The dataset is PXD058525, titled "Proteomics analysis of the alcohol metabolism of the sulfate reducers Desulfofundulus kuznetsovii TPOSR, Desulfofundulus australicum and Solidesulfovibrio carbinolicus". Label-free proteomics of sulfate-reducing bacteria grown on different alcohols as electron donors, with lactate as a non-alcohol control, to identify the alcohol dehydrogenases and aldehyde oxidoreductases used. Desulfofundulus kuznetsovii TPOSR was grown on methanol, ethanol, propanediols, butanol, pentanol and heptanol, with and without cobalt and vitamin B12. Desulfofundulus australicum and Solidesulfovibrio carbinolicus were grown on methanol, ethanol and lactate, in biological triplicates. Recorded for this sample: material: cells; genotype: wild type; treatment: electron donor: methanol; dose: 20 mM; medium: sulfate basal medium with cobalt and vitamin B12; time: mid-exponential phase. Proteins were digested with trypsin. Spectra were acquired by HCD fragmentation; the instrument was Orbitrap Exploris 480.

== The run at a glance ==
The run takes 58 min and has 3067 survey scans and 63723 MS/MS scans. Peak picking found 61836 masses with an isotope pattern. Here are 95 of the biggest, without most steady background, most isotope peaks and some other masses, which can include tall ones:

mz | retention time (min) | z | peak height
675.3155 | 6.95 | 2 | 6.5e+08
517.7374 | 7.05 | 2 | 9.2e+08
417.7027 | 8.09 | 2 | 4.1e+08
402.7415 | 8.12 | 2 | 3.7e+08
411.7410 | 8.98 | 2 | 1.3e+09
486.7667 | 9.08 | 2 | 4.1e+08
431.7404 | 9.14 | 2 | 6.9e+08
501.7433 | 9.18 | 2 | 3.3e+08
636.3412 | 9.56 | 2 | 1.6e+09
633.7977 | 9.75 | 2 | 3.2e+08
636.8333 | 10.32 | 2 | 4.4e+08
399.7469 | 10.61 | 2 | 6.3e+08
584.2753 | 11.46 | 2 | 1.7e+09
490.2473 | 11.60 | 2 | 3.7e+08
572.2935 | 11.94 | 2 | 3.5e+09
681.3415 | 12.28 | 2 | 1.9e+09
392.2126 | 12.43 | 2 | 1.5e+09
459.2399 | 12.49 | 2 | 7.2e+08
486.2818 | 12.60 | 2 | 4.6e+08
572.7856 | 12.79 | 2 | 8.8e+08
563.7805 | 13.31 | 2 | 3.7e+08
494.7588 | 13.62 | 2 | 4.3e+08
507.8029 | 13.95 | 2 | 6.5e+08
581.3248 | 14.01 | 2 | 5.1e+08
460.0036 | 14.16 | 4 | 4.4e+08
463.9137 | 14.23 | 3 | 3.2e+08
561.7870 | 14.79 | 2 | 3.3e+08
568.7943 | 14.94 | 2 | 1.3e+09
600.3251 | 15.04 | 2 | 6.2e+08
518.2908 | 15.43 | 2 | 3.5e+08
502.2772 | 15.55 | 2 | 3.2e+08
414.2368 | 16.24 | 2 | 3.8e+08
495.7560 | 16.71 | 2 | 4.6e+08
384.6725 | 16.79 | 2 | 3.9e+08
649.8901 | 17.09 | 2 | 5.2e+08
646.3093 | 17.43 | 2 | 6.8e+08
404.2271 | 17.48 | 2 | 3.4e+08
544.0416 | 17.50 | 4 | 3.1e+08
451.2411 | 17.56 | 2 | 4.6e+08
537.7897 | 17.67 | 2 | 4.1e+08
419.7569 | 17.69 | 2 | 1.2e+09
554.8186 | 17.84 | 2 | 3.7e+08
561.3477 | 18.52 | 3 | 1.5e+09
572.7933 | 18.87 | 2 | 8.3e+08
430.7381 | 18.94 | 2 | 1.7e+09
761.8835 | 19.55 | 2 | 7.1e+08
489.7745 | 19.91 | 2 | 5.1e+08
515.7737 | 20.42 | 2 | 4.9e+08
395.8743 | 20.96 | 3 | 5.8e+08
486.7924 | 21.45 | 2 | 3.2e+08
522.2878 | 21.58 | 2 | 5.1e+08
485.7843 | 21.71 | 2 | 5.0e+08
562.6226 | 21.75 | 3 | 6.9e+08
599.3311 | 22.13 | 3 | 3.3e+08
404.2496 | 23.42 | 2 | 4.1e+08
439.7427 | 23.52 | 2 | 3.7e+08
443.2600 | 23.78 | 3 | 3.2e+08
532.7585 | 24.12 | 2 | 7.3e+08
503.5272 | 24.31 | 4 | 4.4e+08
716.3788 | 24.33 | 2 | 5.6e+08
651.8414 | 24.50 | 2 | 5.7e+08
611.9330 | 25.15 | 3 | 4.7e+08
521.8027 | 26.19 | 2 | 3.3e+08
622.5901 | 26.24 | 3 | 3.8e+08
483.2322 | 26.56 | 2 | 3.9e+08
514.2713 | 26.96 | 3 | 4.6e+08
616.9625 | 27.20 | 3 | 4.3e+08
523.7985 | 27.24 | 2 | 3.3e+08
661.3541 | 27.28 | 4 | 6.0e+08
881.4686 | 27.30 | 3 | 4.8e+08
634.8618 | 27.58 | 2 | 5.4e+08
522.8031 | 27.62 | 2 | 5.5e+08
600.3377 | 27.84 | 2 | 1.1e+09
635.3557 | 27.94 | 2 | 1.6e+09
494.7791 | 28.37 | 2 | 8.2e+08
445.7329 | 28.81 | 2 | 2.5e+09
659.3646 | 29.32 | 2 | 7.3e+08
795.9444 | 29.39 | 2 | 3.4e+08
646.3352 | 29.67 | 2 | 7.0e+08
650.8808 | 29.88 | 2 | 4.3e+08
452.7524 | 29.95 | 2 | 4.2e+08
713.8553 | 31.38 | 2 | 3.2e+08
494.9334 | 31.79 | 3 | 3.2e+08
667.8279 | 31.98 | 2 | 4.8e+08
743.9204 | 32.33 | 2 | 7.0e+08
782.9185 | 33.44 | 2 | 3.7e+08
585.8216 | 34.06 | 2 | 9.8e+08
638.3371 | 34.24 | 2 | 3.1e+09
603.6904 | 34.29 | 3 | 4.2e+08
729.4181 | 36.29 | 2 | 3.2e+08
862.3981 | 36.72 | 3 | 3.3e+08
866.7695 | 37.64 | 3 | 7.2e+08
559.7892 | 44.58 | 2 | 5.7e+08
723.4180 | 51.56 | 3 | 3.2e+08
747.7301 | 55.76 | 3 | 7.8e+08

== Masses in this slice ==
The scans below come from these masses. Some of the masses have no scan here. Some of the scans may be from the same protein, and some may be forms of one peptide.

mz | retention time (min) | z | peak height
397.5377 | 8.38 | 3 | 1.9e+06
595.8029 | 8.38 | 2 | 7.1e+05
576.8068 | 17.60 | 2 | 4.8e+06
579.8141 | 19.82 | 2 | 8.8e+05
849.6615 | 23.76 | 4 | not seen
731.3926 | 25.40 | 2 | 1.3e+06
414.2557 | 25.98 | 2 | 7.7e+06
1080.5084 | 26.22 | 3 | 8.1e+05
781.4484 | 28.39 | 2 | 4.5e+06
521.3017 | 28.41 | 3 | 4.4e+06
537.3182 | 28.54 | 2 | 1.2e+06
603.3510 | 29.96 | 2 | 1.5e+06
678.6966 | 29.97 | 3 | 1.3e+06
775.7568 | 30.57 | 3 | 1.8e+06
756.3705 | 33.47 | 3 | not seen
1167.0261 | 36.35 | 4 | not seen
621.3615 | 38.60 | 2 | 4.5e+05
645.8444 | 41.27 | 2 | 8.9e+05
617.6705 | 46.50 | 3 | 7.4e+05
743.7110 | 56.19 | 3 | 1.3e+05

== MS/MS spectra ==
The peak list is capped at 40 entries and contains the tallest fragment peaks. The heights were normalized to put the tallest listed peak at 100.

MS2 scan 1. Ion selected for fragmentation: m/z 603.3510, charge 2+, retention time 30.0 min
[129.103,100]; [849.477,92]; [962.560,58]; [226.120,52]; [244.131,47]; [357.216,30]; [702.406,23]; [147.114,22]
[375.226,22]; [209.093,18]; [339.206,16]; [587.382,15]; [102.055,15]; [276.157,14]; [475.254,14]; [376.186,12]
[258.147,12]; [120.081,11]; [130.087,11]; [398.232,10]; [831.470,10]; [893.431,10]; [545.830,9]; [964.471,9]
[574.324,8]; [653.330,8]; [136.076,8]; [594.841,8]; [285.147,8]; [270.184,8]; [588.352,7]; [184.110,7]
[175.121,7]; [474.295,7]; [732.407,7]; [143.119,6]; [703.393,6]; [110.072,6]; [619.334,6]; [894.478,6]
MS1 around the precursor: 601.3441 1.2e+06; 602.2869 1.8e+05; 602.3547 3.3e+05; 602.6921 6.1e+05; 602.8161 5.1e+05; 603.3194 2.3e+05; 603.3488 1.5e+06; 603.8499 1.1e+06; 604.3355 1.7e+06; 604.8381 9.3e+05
Peak labels:
- 147.11: y1 +K
- 276.16: y2 +E
- 375.23: y3 +V
- 474.30: y4 +V
- 587.38: y5 +L
- 702.41: y6 +D
- 849.48: y7 +F
- 962.56: y8 +I
- 545.83: y9^2 +K
- 244.13: b2 +DK
- 357.22: b3 +I
- 831.47: b7
- 129.10: y1-H2O
- 130.09: y1-NH3
- 258.15: y2-H2O
- 226.12: b2-H2O
- 339.21: b3-H2O
- 102.06: Imm-E
- 120.08: Imm-F
Top candidate: DKIFDLVVEK
Estimated confidence: 0.90
Could also be: nothing close
From: Uncharacterized protein (SAMN02745219_03056, A0A1M6L4V5, Desulfofundulus thermosubterraneus)

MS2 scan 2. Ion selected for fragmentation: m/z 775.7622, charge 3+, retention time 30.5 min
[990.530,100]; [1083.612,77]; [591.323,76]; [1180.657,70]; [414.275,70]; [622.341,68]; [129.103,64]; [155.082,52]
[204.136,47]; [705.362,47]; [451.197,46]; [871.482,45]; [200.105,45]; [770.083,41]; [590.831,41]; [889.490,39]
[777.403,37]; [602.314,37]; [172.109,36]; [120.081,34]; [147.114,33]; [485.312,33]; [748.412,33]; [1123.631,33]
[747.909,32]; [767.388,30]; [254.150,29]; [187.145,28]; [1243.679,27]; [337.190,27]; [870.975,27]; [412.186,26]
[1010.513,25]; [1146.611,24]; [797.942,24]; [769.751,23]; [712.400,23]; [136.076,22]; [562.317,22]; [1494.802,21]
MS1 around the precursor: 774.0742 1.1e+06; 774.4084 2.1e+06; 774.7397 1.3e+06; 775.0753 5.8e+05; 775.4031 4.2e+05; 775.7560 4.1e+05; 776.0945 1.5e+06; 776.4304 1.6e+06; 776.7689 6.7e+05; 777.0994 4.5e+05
Peak labels:
- 147.11: y1 +K
- 204.14: y2 +G
- 414.28: y4 +PL
- 485.31: y5 +A
- 1123.63: y11
- 562.32: y11^2
- 1180.66: y12 +G
- 590.83: y12^2
- 712.40: y15^2 +GSV
- 1494.80: y16 +A
- 747.91: y16^2
- 870.98: y18^2 +FV
- 200.11: b2 +QA
- 129.10: y1-H2O
- 412.19: b5-NH3
- 172.11: a2
- 769.75: parent-H2O^3
- 770.08: parent-NH3^3
- 155.08: int GP
- 254.15: int VGP
- 120.08: Imm-F
- 748.41: y16^2+i
- 871.48: y18^2+i
Top candidate: QAAGTGVFVAGSVGPTGHFVAPLGK
Estimated confidence: 0.90
Could also be: nothing close
From: Methionine synthase (C3Y92_10120, A0A4V0YQU9, Solidesulfovibrio carbinolicus)

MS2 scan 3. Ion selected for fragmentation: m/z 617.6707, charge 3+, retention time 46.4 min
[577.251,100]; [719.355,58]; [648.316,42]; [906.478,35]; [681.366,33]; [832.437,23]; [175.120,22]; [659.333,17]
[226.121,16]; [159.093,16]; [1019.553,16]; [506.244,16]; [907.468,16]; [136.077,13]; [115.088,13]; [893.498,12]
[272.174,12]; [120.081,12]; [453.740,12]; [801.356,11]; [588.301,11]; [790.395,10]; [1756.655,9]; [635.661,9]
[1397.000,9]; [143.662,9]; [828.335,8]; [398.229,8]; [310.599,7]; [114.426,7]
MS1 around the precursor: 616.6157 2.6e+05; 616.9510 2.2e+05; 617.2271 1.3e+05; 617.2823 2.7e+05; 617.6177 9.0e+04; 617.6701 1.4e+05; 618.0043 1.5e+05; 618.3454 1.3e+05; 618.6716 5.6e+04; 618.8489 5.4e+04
Peak labels:
- 175.12: y1 +R
- 506.24: y4 +EAM
- 648.32: y6 +AA
- 719.36: y7 +A
- 832.44: y8 +L
- 681.37: b5
- 906.48: b7 +PQ
- 453.74: b7^2
- 1019.55: b8 +L
- 226.12: int PQ
- 120.08: Imm-F
- 136.08: Imm-Y
Top candidate: KEFYLPQLLAAAEAMR
Estimated confidence: 0.90
Could also be: nothing close
From: Methionine synthase (C3Y92_10120, A0A4V0YQU9, Solidesulfovibrio carbinolicus)

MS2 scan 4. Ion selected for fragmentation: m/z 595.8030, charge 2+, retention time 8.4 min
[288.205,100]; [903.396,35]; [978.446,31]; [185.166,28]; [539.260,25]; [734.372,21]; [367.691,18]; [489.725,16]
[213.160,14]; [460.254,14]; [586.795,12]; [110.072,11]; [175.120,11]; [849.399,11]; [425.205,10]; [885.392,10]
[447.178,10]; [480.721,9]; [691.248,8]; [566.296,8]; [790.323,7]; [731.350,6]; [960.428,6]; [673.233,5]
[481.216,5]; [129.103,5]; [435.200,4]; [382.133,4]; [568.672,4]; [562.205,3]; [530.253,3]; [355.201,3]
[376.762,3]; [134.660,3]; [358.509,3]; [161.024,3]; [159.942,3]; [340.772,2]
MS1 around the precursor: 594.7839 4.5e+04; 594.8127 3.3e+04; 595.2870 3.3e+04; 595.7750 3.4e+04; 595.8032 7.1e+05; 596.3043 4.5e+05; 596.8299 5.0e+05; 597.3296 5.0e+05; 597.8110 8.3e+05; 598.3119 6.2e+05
Peak labels:
- 175.12: y1 +R
- 288.21: y2 +I
- 460.25: y4 +GD
- 734.37: y6 +HH
- 367.69: y6^2
- 849.40: y7 +D
- 425.21: y7^2
- 978.45: y8 +E
- 489.73: y8^2
- 539.26: y9^2 +V
- 213.16: b2 +IV
- 731.35: b6
- 903.40: b8 +GD
- 960.43: y8-H2O
- 480.72: y8-H2O^2
- 481.22: y8-NH3^2
- 530.25: y9-H2O^2
- 885.39: b8-H2O
- 185.17: a2
- 586.80: parent-H2O^2
- 447.18: int DHHG
- 110.07: Imm-H
Top candidate: IVEDHHGDIR
Estimated confidence: 0.99
Could also be: nothing close
From: histidine kinase (C3Y92_16565, A0A4P6HND3, Solidesulfovibrio carbinolicus)

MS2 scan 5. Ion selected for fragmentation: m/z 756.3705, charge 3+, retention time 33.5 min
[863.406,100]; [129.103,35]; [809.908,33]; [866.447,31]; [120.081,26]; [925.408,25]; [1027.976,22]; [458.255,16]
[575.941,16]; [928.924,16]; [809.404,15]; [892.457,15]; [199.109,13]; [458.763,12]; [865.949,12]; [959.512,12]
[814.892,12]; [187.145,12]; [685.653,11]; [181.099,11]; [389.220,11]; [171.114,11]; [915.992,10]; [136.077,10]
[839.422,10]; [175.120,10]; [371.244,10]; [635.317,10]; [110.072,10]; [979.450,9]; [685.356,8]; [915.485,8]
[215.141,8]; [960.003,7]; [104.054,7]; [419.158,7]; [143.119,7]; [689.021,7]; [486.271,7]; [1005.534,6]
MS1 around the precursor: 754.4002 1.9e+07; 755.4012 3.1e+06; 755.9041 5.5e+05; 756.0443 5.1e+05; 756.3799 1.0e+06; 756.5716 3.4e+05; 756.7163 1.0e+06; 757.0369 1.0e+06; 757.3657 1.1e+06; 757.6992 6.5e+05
Peak labels:
- 175.12: y1 +R
- 892.46: y8
- 1005.53: y9 +L
- 199.11: b2 +TP
- 181.10: b2-H2O
- 171.11: a2
- 104.05: Imm-M
Top candidate: TPMNAIMGM[Oxidation]ADLLADTPLTPR and a sodium ion in place of a proton (+21.982 Da), position not fixed by the fragments
Estimated confidence: 0.15
Could also be: TPMNAIM[Oxidation]GMADLLADTPLTPR, carrying a sodium ion in place of a proton (+21.982 Da) at an undetermined site (prob. 0.15); TPM[Oxidation]NAIMGMADLLADTPLTPR, carrying a sodium ion in place of a proton (+21.982 Da) at an undetermined site (prob. 0.10)
From: Sensory/regulatory protein RpfC (C3Y92_11135, A0A4P6HMA1, Solidesulfovibrio carbinolicus), if the peptide is right

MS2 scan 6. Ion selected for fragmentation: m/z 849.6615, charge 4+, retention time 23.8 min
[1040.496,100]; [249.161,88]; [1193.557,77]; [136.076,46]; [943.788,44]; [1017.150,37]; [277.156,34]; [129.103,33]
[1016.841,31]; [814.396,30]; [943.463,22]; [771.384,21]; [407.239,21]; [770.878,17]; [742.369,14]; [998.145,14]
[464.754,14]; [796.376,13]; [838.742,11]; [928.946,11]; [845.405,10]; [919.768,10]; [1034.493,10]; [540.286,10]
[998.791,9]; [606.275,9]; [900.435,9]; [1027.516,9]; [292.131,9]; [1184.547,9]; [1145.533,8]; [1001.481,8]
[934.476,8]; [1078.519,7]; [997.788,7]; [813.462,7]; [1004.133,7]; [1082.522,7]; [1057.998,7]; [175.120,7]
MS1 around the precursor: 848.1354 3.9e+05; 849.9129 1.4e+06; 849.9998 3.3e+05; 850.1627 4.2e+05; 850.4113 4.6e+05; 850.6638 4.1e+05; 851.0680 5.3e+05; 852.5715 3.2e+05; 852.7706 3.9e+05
Peak labels:
- 175.12: y1 +R
- 813.46: y7
- 407.24: y7^2
- 464.75: y8^2 +D
- 742.37: y15^2
- 770.88: y16^2 +G
- 814.40: y17^2 +S
- 900.44: y19^2 +TA
- 928.95: y20^2 +G
- 1058.00: y24^2
- 1193.56: y27^2 +PSS
- 838.74: y28^3 +K
- 919.77: y30^3 +GW
- 943.46: y31^3 +A
- 1040.50: y34^3 +AGY
- 277.16: b2 +YI
- 1184.55: y27-H2O^2
- 249.16: a2
- 845.41: parent-NH3^4
- 292.13: int AGY
- 136.08: Imm-Y
- 771.38: y16^2+i
Top candidate: YIAGYAGWKPSSGGGSGTASGPASGGADDGQSPLRR
Estimated confidence: 0.90
Could also be: nothing close
From: Methionine synthase (C3Y92_10120, A0A4V0YQU9, Solidesulfovibrio carbinolicus)

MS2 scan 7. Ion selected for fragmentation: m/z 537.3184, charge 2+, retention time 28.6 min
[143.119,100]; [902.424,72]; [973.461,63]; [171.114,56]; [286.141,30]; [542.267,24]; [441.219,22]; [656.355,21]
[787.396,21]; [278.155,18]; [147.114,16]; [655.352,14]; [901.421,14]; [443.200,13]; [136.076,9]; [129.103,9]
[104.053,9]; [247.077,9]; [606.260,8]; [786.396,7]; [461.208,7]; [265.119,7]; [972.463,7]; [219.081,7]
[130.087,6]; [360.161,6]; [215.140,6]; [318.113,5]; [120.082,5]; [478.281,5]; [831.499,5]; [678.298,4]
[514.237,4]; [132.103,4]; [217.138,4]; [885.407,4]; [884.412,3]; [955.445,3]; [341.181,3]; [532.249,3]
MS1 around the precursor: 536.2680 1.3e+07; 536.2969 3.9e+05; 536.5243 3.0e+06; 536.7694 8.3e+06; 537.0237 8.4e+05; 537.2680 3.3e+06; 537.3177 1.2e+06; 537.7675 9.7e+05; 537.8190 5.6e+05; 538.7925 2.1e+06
Peak labels:
- 831.50: y7
- 215.14: a2
Top candidate: LETLLTEVR
Estimated confidence: 0.60
Could also be: nothing close
From: histidine kinase (C3Y92_16565, A0A4P6HND3, Solidesulfovibrio carbinolicus), if the peptide is right
Likely also present: VADMLTYMK/2 at m/z 536.27, with y1 147.11, b2 171.11, y2 278.16, b3 286.14, y3 441.22, y4 542.27, y5 655.35, y7 901.42

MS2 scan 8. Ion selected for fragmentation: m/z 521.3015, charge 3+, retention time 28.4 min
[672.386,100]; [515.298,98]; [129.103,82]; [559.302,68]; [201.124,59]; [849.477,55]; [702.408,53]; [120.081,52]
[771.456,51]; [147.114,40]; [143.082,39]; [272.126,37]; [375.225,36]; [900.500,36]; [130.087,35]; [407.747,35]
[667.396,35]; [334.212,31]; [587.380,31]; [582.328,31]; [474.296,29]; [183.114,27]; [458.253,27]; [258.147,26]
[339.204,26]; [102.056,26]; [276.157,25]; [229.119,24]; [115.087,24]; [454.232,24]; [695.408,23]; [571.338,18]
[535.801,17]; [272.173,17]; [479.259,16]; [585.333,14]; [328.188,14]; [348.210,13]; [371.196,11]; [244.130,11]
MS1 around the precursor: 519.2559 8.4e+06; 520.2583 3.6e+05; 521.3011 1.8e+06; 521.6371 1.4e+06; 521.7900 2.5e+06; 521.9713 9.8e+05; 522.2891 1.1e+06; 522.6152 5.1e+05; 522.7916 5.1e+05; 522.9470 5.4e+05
Relative to scan 1, this peptide measures about 356.20 Da heavier. Recurring here: scan 1's y1, y2, y3, y4, y5, y6 and y7.
Peak labels:
- 147.11: y1 +K
- 276.16: y2 +E
- 375.23: y3 +V
- 474.30: y4 +V
- 587.38: y5 +L
- 702.41: y6 +D
- 849.48: y7 +F
- 667.40: y11^2
- 229.12: b2 +EV
- 129.10: y1-H2O
- 130.09: y1-NH3
- 258.15: y2-H2O
- 339.20: b3-H2O
- 454.23: b4-H2O
- 582.33: b5-H2O
- 695.41: b6-H2O
- 348.21: b6-H2O^2
- 479.26: b8-H2O^2
- 535.80: b9-H2O^2
- 585.33: b10-H2O^2
- 102.06: a1
- 201.12: a2
- 515.30: parent-H2O^3
- 244.13: int KD
- 328.19: int DLV
- 120.08: Imm-F
Top candidate: EVKDKIFDLVVEK
Estimated confidence: 0.99
Could also be: nothing close
From: Uncharacterized protein (SAMN02745219_03056, A0A1M6L4V5, Desulfofundulus thermosubterraneus)
Likely also present: AAEVLTWPR/2 at m/z 521.79, with b2 143.08, b3 272.13, y2 272.17, b4 371.20, y3 458.25, y4 559.30, y5 672.39, y6 771.46, y7 900.50

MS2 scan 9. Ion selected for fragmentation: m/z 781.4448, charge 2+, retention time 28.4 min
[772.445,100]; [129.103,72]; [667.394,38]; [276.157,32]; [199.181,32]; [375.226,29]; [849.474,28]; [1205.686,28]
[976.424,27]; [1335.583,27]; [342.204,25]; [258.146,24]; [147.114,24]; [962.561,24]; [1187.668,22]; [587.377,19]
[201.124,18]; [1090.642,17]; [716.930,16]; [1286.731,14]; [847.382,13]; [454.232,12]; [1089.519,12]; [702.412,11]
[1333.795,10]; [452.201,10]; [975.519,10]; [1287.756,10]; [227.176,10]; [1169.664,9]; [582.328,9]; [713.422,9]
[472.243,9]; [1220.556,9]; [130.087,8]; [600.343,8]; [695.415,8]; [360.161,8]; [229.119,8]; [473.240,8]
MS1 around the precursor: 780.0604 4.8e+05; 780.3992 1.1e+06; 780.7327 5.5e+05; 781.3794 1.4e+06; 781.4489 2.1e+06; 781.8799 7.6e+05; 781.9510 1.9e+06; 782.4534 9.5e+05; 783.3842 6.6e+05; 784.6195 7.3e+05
The same neutral mass as scan 8, at another charge and at about the same time. The peaks in common include that scan's b2, y1, y2, y3, y5, y6, y7 and y11^2.
Peak labels:
- 147.11: y1 +K
- 276.16: y2 +E
- 375.23: y3 +V
- 587.38: y5 +LV
- 702.41: y6 +D
- 849.47: y7 +F
- 962.56: y8 +I
- 1205.69: y10 +DK
- 667.39: y11^2 +K
- 716.93: y12^2 +V
- 229.12: b2 +EV
- 472.24: b4 +KD
- 600.34: b5 +K
- 713.42: b6 +I
- 975.52: b8 +FD
- 1187.67: b10 +LV
- 1286.73: b11 +V
- 129.10: y1-H2O
- 130.09: y1-NH3
- 258.15: y2-H2O
- 454.23: b4-H2O
- 582.33: b5-H2O
- 695.42: b6-H2O
- 1169.66: b10-H2O
- 201.12: a2
- 772.45: parent-H2O^2
Top candidate: EVKDKIFDLVVEK
Estimated confidence: 0.90
Could also be: nothing close
From: Uncharacterized protein (SAMN02745219_03056, A0A1M6L4V5, Desulfofundulus thermosubterraneus)
Likely also present: LIDMLEDNEDVQK/2 at m/z 781.38, with b2 227.18, b3 342.20, y7 847.38, y8 976.42, y10 1220.56, y11 1335.58

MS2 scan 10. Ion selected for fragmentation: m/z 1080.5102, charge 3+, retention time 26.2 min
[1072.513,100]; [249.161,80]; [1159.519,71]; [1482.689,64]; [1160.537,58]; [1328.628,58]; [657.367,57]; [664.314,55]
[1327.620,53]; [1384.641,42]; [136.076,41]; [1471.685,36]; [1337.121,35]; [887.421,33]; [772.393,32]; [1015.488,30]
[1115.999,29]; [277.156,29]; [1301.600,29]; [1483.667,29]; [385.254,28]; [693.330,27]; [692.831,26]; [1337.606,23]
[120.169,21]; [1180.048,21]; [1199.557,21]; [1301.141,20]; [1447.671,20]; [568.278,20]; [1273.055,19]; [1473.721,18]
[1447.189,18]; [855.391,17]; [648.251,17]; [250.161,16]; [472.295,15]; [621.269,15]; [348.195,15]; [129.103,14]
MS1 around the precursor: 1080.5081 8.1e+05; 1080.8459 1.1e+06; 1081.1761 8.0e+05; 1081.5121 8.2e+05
Compared with scan 6, this peptide measures about 156.11 Da lighter. Recurring here: that scan's b2. Shifted by that mass, divided by the ion's charge: that scan's y7 to 657.37 (y6 here), y15^2 to 664.31 (y14^2 here), y16^2 to 692.83 (y15^2 here).
Peak labels:
- 385.25: y3 +PLR
- 472.30: y4 +S
- 657.37: y6 +GQ
- 772.39: y7 +D
- 887.42: y8 +D
- 1015.49: y10 +GA
- 1072.51: y11 +G
- 1159.52: y12 +S
- 1327.62: y14 +PA
- 664.31: y14^2
- 1384.64: y15 +G
- 692.83: y15^2
- 1471.69: y16 +S
- 277.16: b2 +YI
- 348.20: b3 +A
- 568.28: b5 +GY
- 249.16: a2
- 136.08: Imm-Y
- 693.33: y15^2+i
- 1328.63: y14+i
Top candidate: YIAGYAGWKPSSGGGSGTASGPASGGADDGQSPLR
Estimated confidence: 0.90
Could also be: nothing close
From: Methionine synthase (C3Y92_10120, A0A4V0YQU9, Solidesulfovibrio carbinolicus)

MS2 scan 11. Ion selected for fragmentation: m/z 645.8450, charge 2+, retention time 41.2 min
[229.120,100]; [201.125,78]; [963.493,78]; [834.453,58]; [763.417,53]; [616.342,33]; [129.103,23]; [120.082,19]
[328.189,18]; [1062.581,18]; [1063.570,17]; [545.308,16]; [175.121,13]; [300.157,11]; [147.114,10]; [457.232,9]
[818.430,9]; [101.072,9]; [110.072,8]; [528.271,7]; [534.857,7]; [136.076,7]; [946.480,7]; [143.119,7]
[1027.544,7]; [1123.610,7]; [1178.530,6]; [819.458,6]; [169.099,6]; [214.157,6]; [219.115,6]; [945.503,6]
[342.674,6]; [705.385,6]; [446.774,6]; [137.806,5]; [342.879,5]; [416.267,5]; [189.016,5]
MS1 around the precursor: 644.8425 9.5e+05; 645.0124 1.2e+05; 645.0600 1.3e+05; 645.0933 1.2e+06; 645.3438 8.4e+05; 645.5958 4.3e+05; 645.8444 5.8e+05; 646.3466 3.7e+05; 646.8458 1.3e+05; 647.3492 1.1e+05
Peak labels:
- 175.12: y1 +R
- 416.27: y3 +QI
- 545.31: y4 +E
- 616.34: y5 +A
- 763.42: y6 +F
- 834.45: y7 +A
- 963.49: y8 +E
- 229.12: b2 +DL
- 328.19: b3 +V
- 457.23: b4 +E
- 528.27: b5 +A
- 946.48: y8-NH3
- 201.13: a2
- 219.12: int AF
- 300.16: int VEA
- 101.07: Imm-Q
- 120.08: Imm-F
Top candidate: DLVEAFAEQIR
Estimated confidence: 0.99
Could also be: nothing close
From: Methionine synthase (C3Y92_10120, A0A4V0YQU9, Solidesulfovibrio carbinolicus)

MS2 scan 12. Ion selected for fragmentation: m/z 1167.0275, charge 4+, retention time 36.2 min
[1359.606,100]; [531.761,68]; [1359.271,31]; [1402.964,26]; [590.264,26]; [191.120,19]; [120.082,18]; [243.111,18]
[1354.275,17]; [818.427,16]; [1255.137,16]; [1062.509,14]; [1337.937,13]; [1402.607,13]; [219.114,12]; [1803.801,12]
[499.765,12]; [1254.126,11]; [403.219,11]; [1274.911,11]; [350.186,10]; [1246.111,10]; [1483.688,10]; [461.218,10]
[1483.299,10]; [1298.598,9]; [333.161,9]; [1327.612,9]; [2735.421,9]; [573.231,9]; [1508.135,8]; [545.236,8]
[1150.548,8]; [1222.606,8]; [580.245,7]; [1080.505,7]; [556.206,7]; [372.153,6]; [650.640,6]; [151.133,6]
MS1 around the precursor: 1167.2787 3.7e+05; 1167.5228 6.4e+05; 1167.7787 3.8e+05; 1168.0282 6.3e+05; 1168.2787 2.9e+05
Peak labels: none made
Top candidate: none found

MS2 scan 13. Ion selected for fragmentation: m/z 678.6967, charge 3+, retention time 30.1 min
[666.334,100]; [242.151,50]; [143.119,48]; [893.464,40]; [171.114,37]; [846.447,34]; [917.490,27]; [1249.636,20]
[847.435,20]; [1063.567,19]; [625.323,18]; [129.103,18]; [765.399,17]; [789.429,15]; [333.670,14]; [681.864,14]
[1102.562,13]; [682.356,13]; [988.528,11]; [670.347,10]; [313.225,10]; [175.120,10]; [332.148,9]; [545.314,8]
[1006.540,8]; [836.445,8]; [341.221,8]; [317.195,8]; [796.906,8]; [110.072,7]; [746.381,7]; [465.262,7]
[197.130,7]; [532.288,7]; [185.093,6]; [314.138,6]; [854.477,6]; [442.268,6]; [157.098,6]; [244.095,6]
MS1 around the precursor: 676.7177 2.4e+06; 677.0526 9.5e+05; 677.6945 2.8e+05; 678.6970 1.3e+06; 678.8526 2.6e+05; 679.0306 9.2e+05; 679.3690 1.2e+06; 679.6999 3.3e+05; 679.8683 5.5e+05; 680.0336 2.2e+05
Peak labels:
- 175.12: y1 +R
- 317.20: y3 +AA
- 666.33: y6 +PHD
- 333.67: y6^2
- 765.40: y7 +V
- 836.45: y8 +A
- 893.46: y9 +G
- 1006.54: y10 +L
- 1063.57: y11 +G
- 532.29: y11^2
- 1249.64: y13 +GE
- 625.32: y13^2
- 681.86: y14^2 +I
- 746.38: y15^2 +E
- 796.91: y16^2 +T
- 847.44: y17^2 +T
- 171.11: b2 +GI
- 242.15: b3 +A
- 341.22: b4 +V
- 442.27: b5 +T
- 988.53: y10-H2O
- 143.12: a2
- 313.23: a4
- 197.13: int VP
- 244.10: int GEG
- 314.14: int TTE-H2O
- 332.15: int TTE
- 110.07: Imm-H
Top candidate: GIAVTTEIGEGLGAVPHDAAR
Estimated confidence: 0.99
Could also be: nothing close
From: histidine kinase (C3Y92_16565, A0A4P6HND3, Solidesulfovibrio carbinolicus)

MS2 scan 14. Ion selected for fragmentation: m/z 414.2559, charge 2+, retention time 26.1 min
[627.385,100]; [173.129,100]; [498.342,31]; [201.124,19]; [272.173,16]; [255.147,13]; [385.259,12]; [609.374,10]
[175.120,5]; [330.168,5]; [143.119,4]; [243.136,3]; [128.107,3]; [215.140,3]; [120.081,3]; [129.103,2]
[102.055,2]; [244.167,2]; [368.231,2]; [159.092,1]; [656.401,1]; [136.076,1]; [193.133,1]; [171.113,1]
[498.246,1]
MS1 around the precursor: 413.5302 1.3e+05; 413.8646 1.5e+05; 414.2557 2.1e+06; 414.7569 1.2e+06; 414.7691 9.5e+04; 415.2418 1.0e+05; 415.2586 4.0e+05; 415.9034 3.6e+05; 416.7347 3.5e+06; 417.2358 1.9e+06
Peak labels:
- 175.12: y1 +R
- 272.17: y2 +P
- 385.26: y3 +L
- 498.34: y4 +L
- 627.39: y5 +E
- 201.12: b2 +SI
- 330.17: b3 +E
- 255.15: y2-NH3
- 368.23: y3-NH3
- 609.37: y5-H2O
- 173.13: a2
- 215.14: int IE-CO
- 243.14: int IE
- 102.06: Imm-E
Top candidate: SIELLPR
Estimated confidence: 0.99
Could also be: nothing close
From: Uncharacterized protein (SAMN02745219_03056, A0A1M6L4V5, Desulfofundulus thermosubterraneus)

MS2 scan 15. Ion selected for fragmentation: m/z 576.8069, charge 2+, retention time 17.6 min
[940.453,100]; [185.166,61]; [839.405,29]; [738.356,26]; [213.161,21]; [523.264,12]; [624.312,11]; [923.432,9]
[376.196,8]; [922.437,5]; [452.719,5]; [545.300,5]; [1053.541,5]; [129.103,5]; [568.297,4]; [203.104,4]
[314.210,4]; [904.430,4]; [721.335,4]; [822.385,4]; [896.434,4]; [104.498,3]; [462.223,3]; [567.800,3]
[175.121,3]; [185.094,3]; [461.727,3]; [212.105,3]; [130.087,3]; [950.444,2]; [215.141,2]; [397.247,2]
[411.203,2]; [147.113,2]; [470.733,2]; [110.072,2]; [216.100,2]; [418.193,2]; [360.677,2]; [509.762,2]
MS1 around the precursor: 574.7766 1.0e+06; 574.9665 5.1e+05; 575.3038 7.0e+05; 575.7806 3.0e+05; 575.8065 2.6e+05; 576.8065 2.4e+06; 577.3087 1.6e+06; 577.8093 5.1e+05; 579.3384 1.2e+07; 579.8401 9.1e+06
Peak labels:
- 175.12: y1 +R
- 376.20: y4 +GGS
- 523.26: y5 +F
- 624.31: y6 +T
- 738.36: y7 +N
- 839.41: y8 +T
- 940.45: y9 +T
- 470.73: y9^2
- 1053.54: y10 +I
- 213.16: b2 +VI
- 314.21: b3 +T
- 721.34: y7-NH3
- 360.68: y7-H2O^2
- 822.39: y8-NH3
- 411.20: y8-H2O^2
- 922.44: y9-H2O
- 923.43: y9-NH3
- 461.73: y9-H2O^2
- 462.22: y9-NH3^2
- 397.25: b4-H2O
- 185.17: a2
- 567.80: parent-H2O^2
- 568.30: parent-NH3^2
- 185.09: int TT-H2O
- 203.10: int TT
- 215.14: int IT
- 216.10: int TN
- 418.19: int TTNT
Top candidate: VITTNTFGGSR
Estimated confidence: 0.99
Could also be: nothing close
From: Methionine synthase (C3Y92_10120, A0A4V0YQU9, Solidesulfovibrio carbinolicus)

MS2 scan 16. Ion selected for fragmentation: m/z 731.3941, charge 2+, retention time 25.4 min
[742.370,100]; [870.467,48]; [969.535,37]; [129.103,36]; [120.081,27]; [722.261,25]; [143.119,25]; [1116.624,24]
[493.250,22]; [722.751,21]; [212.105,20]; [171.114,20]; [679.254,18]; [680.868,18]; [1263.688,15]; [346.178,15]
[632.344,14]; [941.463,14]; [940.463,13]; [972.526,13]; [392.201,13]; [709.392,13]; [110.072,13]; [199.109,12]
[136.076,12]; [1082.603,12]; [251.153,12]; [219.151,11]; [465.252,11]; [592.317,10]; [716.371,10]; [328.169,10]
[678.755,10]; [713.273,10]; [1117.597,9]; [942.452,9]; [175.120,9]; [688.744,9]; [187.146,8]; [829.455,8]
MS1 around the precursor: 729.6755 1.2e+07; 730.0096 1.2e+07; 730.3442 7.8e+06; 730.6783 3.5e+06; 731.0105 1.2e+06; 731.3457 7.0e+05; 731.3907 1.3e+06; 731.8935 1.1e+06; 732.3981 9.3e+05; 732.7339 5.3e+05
Peak labels:
- 175.12: y1 +R
- 742.37: y7
- 870.47: y8 +K
- 969.54: y9 +V
- 1263.69: y11 +FF
- 632.34: y11^2
- 680.87: y12^2 +P
- 199.11: b2 +TP
- 346.18: b3 +F
- 493.25: b4 +F
- 592.32: b5 +V
- 328.17: b3-H2O
- 171.11: a2
- 465.25: a4
- 212.11: int PN
- 392.20: int PFF
- 120.08: Imm-F
Top candidate: TPFFVKPNAGMPR
Estimated confidence: 0.99
Could also be: nothing close
From: Methionine synthase (C3Y92_10120, A0A4V0YQU9, Solidesulfovibrio carbinolicus)

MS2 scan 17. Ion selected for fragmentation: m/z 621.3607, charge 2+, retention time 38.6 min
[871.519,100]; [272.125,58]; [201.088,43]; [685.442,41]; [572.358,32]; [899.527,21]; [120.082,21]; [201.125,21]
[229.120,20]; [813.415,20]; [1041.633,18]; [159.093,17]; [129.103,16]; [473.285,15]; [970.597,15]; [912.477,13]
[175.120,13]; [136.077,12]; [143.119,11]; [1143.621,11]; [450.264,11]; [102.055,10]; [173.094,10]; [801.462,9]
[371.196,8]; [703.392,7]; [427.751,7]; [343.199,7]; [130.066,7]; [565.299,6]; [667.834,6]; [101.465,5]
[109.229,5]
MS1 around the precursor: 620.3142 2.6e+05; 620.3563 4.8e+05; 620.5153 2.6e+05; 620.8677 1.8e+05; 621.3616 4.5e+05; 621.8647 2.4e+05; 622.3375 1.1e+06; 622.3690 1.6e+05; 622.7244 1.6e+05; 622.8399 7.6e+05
Peak labels:
- 175.12: y1 +R
- 473.29: y4 +NAL
- 572.36: y5 +V
- 685.44: y6 +L
- 871.52: y7 +W
- 970.60: y8 +V
- 1041.63: y9 +A
- 201.09: b2 +AE
- 272.13: b3 +A
- 371.20: b4 +V
- 427.75: y7-NH3^2
- 173.09: a2
- 343.20: a4
- 102.06: Imm-E
- 159.09: Imm-W
Top candidate: AEAVWLVNALR
Estimated confidence: 0.99
Could also be: nothing close
From: Aminodeoxychorismate synthase, component I (pabB, A0A4P6HUF9, Solidesulfovibrio carbinolicus)

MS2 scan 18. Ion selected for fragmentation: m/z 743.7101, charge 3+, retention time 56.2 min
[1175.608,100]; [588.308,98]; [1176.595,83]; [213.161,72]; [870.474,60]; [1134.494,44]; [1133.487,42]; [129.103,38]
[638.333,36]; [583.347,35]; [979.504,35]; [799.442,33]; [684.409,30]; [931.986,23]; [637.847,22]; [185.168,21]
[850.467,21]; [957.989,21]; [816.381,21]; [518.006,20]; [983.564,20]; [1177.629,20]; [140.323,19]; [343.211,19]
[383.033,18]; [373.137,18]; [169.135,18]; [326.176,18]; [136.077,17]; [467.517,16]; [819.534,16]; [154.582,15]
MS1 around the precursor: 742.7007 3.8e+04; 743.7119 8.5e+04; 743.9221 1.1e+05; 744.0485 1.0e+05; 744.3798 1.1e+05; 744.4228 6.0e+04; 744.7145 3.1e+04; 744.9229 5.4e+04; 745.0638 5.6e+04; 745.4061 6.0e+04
Peak labels:
- 684.41: y6
- 799.44: y7 +D
- 870.47: y8 +A
- 983.56: y9 +L
- 816.38: b8
- 1133.49: b11 +MAD
- 1134.49: b11+i
Top candidate: TPMNAIMGMADLLADTPLTPR
Estimated confidence: 0.90
Could also be: nothing close
From: Sensory/regulatory protein RpfC (C3Y92_11135, A0A4P6HMA1, Solidesulfovibrio carbinolicus)

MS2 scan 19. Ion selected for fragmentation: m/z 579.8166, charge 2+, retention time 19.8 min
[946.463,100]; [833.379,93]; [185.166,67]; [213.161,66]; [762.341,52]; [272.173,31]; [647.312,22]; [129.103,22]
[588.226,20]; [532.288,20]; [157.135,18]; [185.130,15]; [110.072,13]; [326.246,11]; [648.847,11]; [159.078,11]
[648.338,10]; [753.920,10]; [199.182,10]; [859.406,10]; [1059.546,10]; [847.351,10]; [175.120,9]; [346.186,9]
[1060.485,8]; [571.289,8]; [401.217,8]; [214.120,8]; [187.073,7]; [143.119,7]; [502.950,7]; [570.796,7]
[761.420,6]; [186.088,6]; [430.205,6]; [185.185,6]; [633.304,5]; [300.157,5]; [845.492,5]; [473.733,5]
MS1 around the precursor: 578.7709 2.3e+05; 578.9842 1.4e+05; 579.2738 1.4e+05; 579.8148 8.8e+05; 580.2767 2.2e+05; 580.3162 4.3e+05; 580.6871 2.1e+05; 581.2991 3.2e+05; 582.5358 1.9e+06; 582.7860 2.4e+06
Peak labels:
- 175.12: y1 +R
- 346.19: y3 +GN
- 532.29: y5 +SV
- 647.31: y6 +D
- 762.34: y7 +D
- 833.38: y8 +A
- 946.46: y9 +L
- 473.73: y9^2
- 1059.55: y10 +L
- 213.16: b2 +VL
- 326.25: b3 +L
- 185.17: a2
- 157.14: int LA-CO
- 159.08: int AD-CO
- 185.13: int LA
- 187.07: int AD
- 300.16: int LAD
Top candidate: VLLADDSVGNR
Estimated confidence: 0.99
Could also be: nothing close
From: Sensory/regulatory protein RpfC (C3Y92_11135, A0A4P6HMA1, Solidesulfovibrio carbinolicus)

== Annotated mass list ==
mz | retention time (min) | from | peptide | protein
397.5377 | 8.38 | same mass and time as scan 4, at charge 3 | IVEDHHGDIR | histidine kinase (A0A4P6HND3)
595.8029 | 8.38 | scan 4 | IVEDHHGDIR | histidine kinase (A0A4P6HND3)
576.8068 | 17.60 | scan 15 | VITTNTFGGSR | Methionine synthase (A0A4V0YQU9)
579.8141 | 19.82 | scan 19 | VLLADDSVGNR | Sensory/regulatory protein RpfC (A0A4P6HMA1)
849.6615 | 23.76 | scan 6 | YIAGYAGWKPSSGGGSGTASGPASGGADDGQSPLRR | Methionine synthase (A0A4V0YQU9)
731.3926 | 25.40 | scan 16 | TPFFVKPNAGMPR | Methionine synthase (A0A4V0YQU9)
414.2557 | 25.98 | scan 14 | SIELLPR | Uncharacterized protein (A0A1M6L4V5)
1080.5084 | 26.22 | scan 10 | YIAGYAGWKPSSGGGSGTASGPASGGADDGQSPLR | Methionine synthase (A0A4V0YQU9)
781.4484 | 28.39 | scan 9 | EVKDKIFDLVVEK | Uncharacterized protein (A0A1M6L4V5)
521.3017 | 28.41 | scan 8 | EVKDKIFDLVVEK | Uncharacterized protein (A0A1M6L4V5)
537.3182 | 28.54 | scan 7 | LETLLTEVR (uncertain) | histidine kinase (A0A4P6HND3), if the peptide is right
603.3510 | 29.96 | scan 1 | DKIFDLVVEK | Uncharacterized protein (A0A1M6L4V5)
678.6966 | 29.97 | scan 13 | GIAVTTEIGEGLGAVPHDAAR | histidine kinase (A0A4P6HND3)
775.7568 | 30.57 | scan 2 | QAAGTGVFVAGSVGPTGHFVAPLGK | Methionine synthase (A0A4V0YQU9)
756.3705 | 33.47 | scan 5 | TPMNAIMGM[Oxidation]ADLLADTPLTPR with a sodium ion in place of a proton (+21.982 Da); the site is not settled (only a guess) | Sensory/regulatory protein RpfC (A0A4P6HMA1), if the peptide is right
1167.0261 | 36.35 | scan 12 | no label | -
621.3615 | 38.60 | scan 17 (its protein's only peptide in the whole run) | AEAVWLVNALR | pabB (rests on one peptide)
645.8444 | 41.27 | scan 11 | DLVEAFAEQIR | Methionine synthase (A0A4V0YQU9)
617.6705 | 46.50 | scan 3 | KEFYLPQLLAAAEAMR | Methionine synthase (A0A4V0YQU9)
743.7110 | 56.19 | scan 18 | TPMNAIMGMADLLADTPLTPR | Sensory/regulatory protein RpfC (A0A4P6HMA1)

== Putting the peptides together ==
- Scans 1, 8, 9 and 14: 3 peptides of Uncharacterized protein (SAMN02745219_03056, A0A1M6L4V5, Desulfofundulus thermosubterraneus). These scans cover residues 64-83 of its 96 residues.
- Scans 2, 3, 6, 10, 11, 15 and 16: 7 peptides of Methionine synthase (C3Y92_10120, A0A4V0YQU9, Solidesulfovibrio carbinolicus). These scans cover residues 60-70, 92-116, 121-131, 223-235, 569-604 and 650-665 of its 805 residues.
- Scans 4 and 13: 2 peptides of histidine kinase (C3Y92_16565, A0A4P6HND3, Solidesulfovibrio carbinolicus). These scans cover residues 462-482 and 556-565 of its 587 residues. Scan 7 may belong here too.
- Scans 18 and 19: 2 peptides of Sensory/regulatory protein RpfC (C3Y92_11135, A0A4P6HMA1, Solidesulfovibrio carbinolicus). These scans cover residues 1056-1076 and 1296-1306 of its 1419 residues. Scan 5 may belong here too.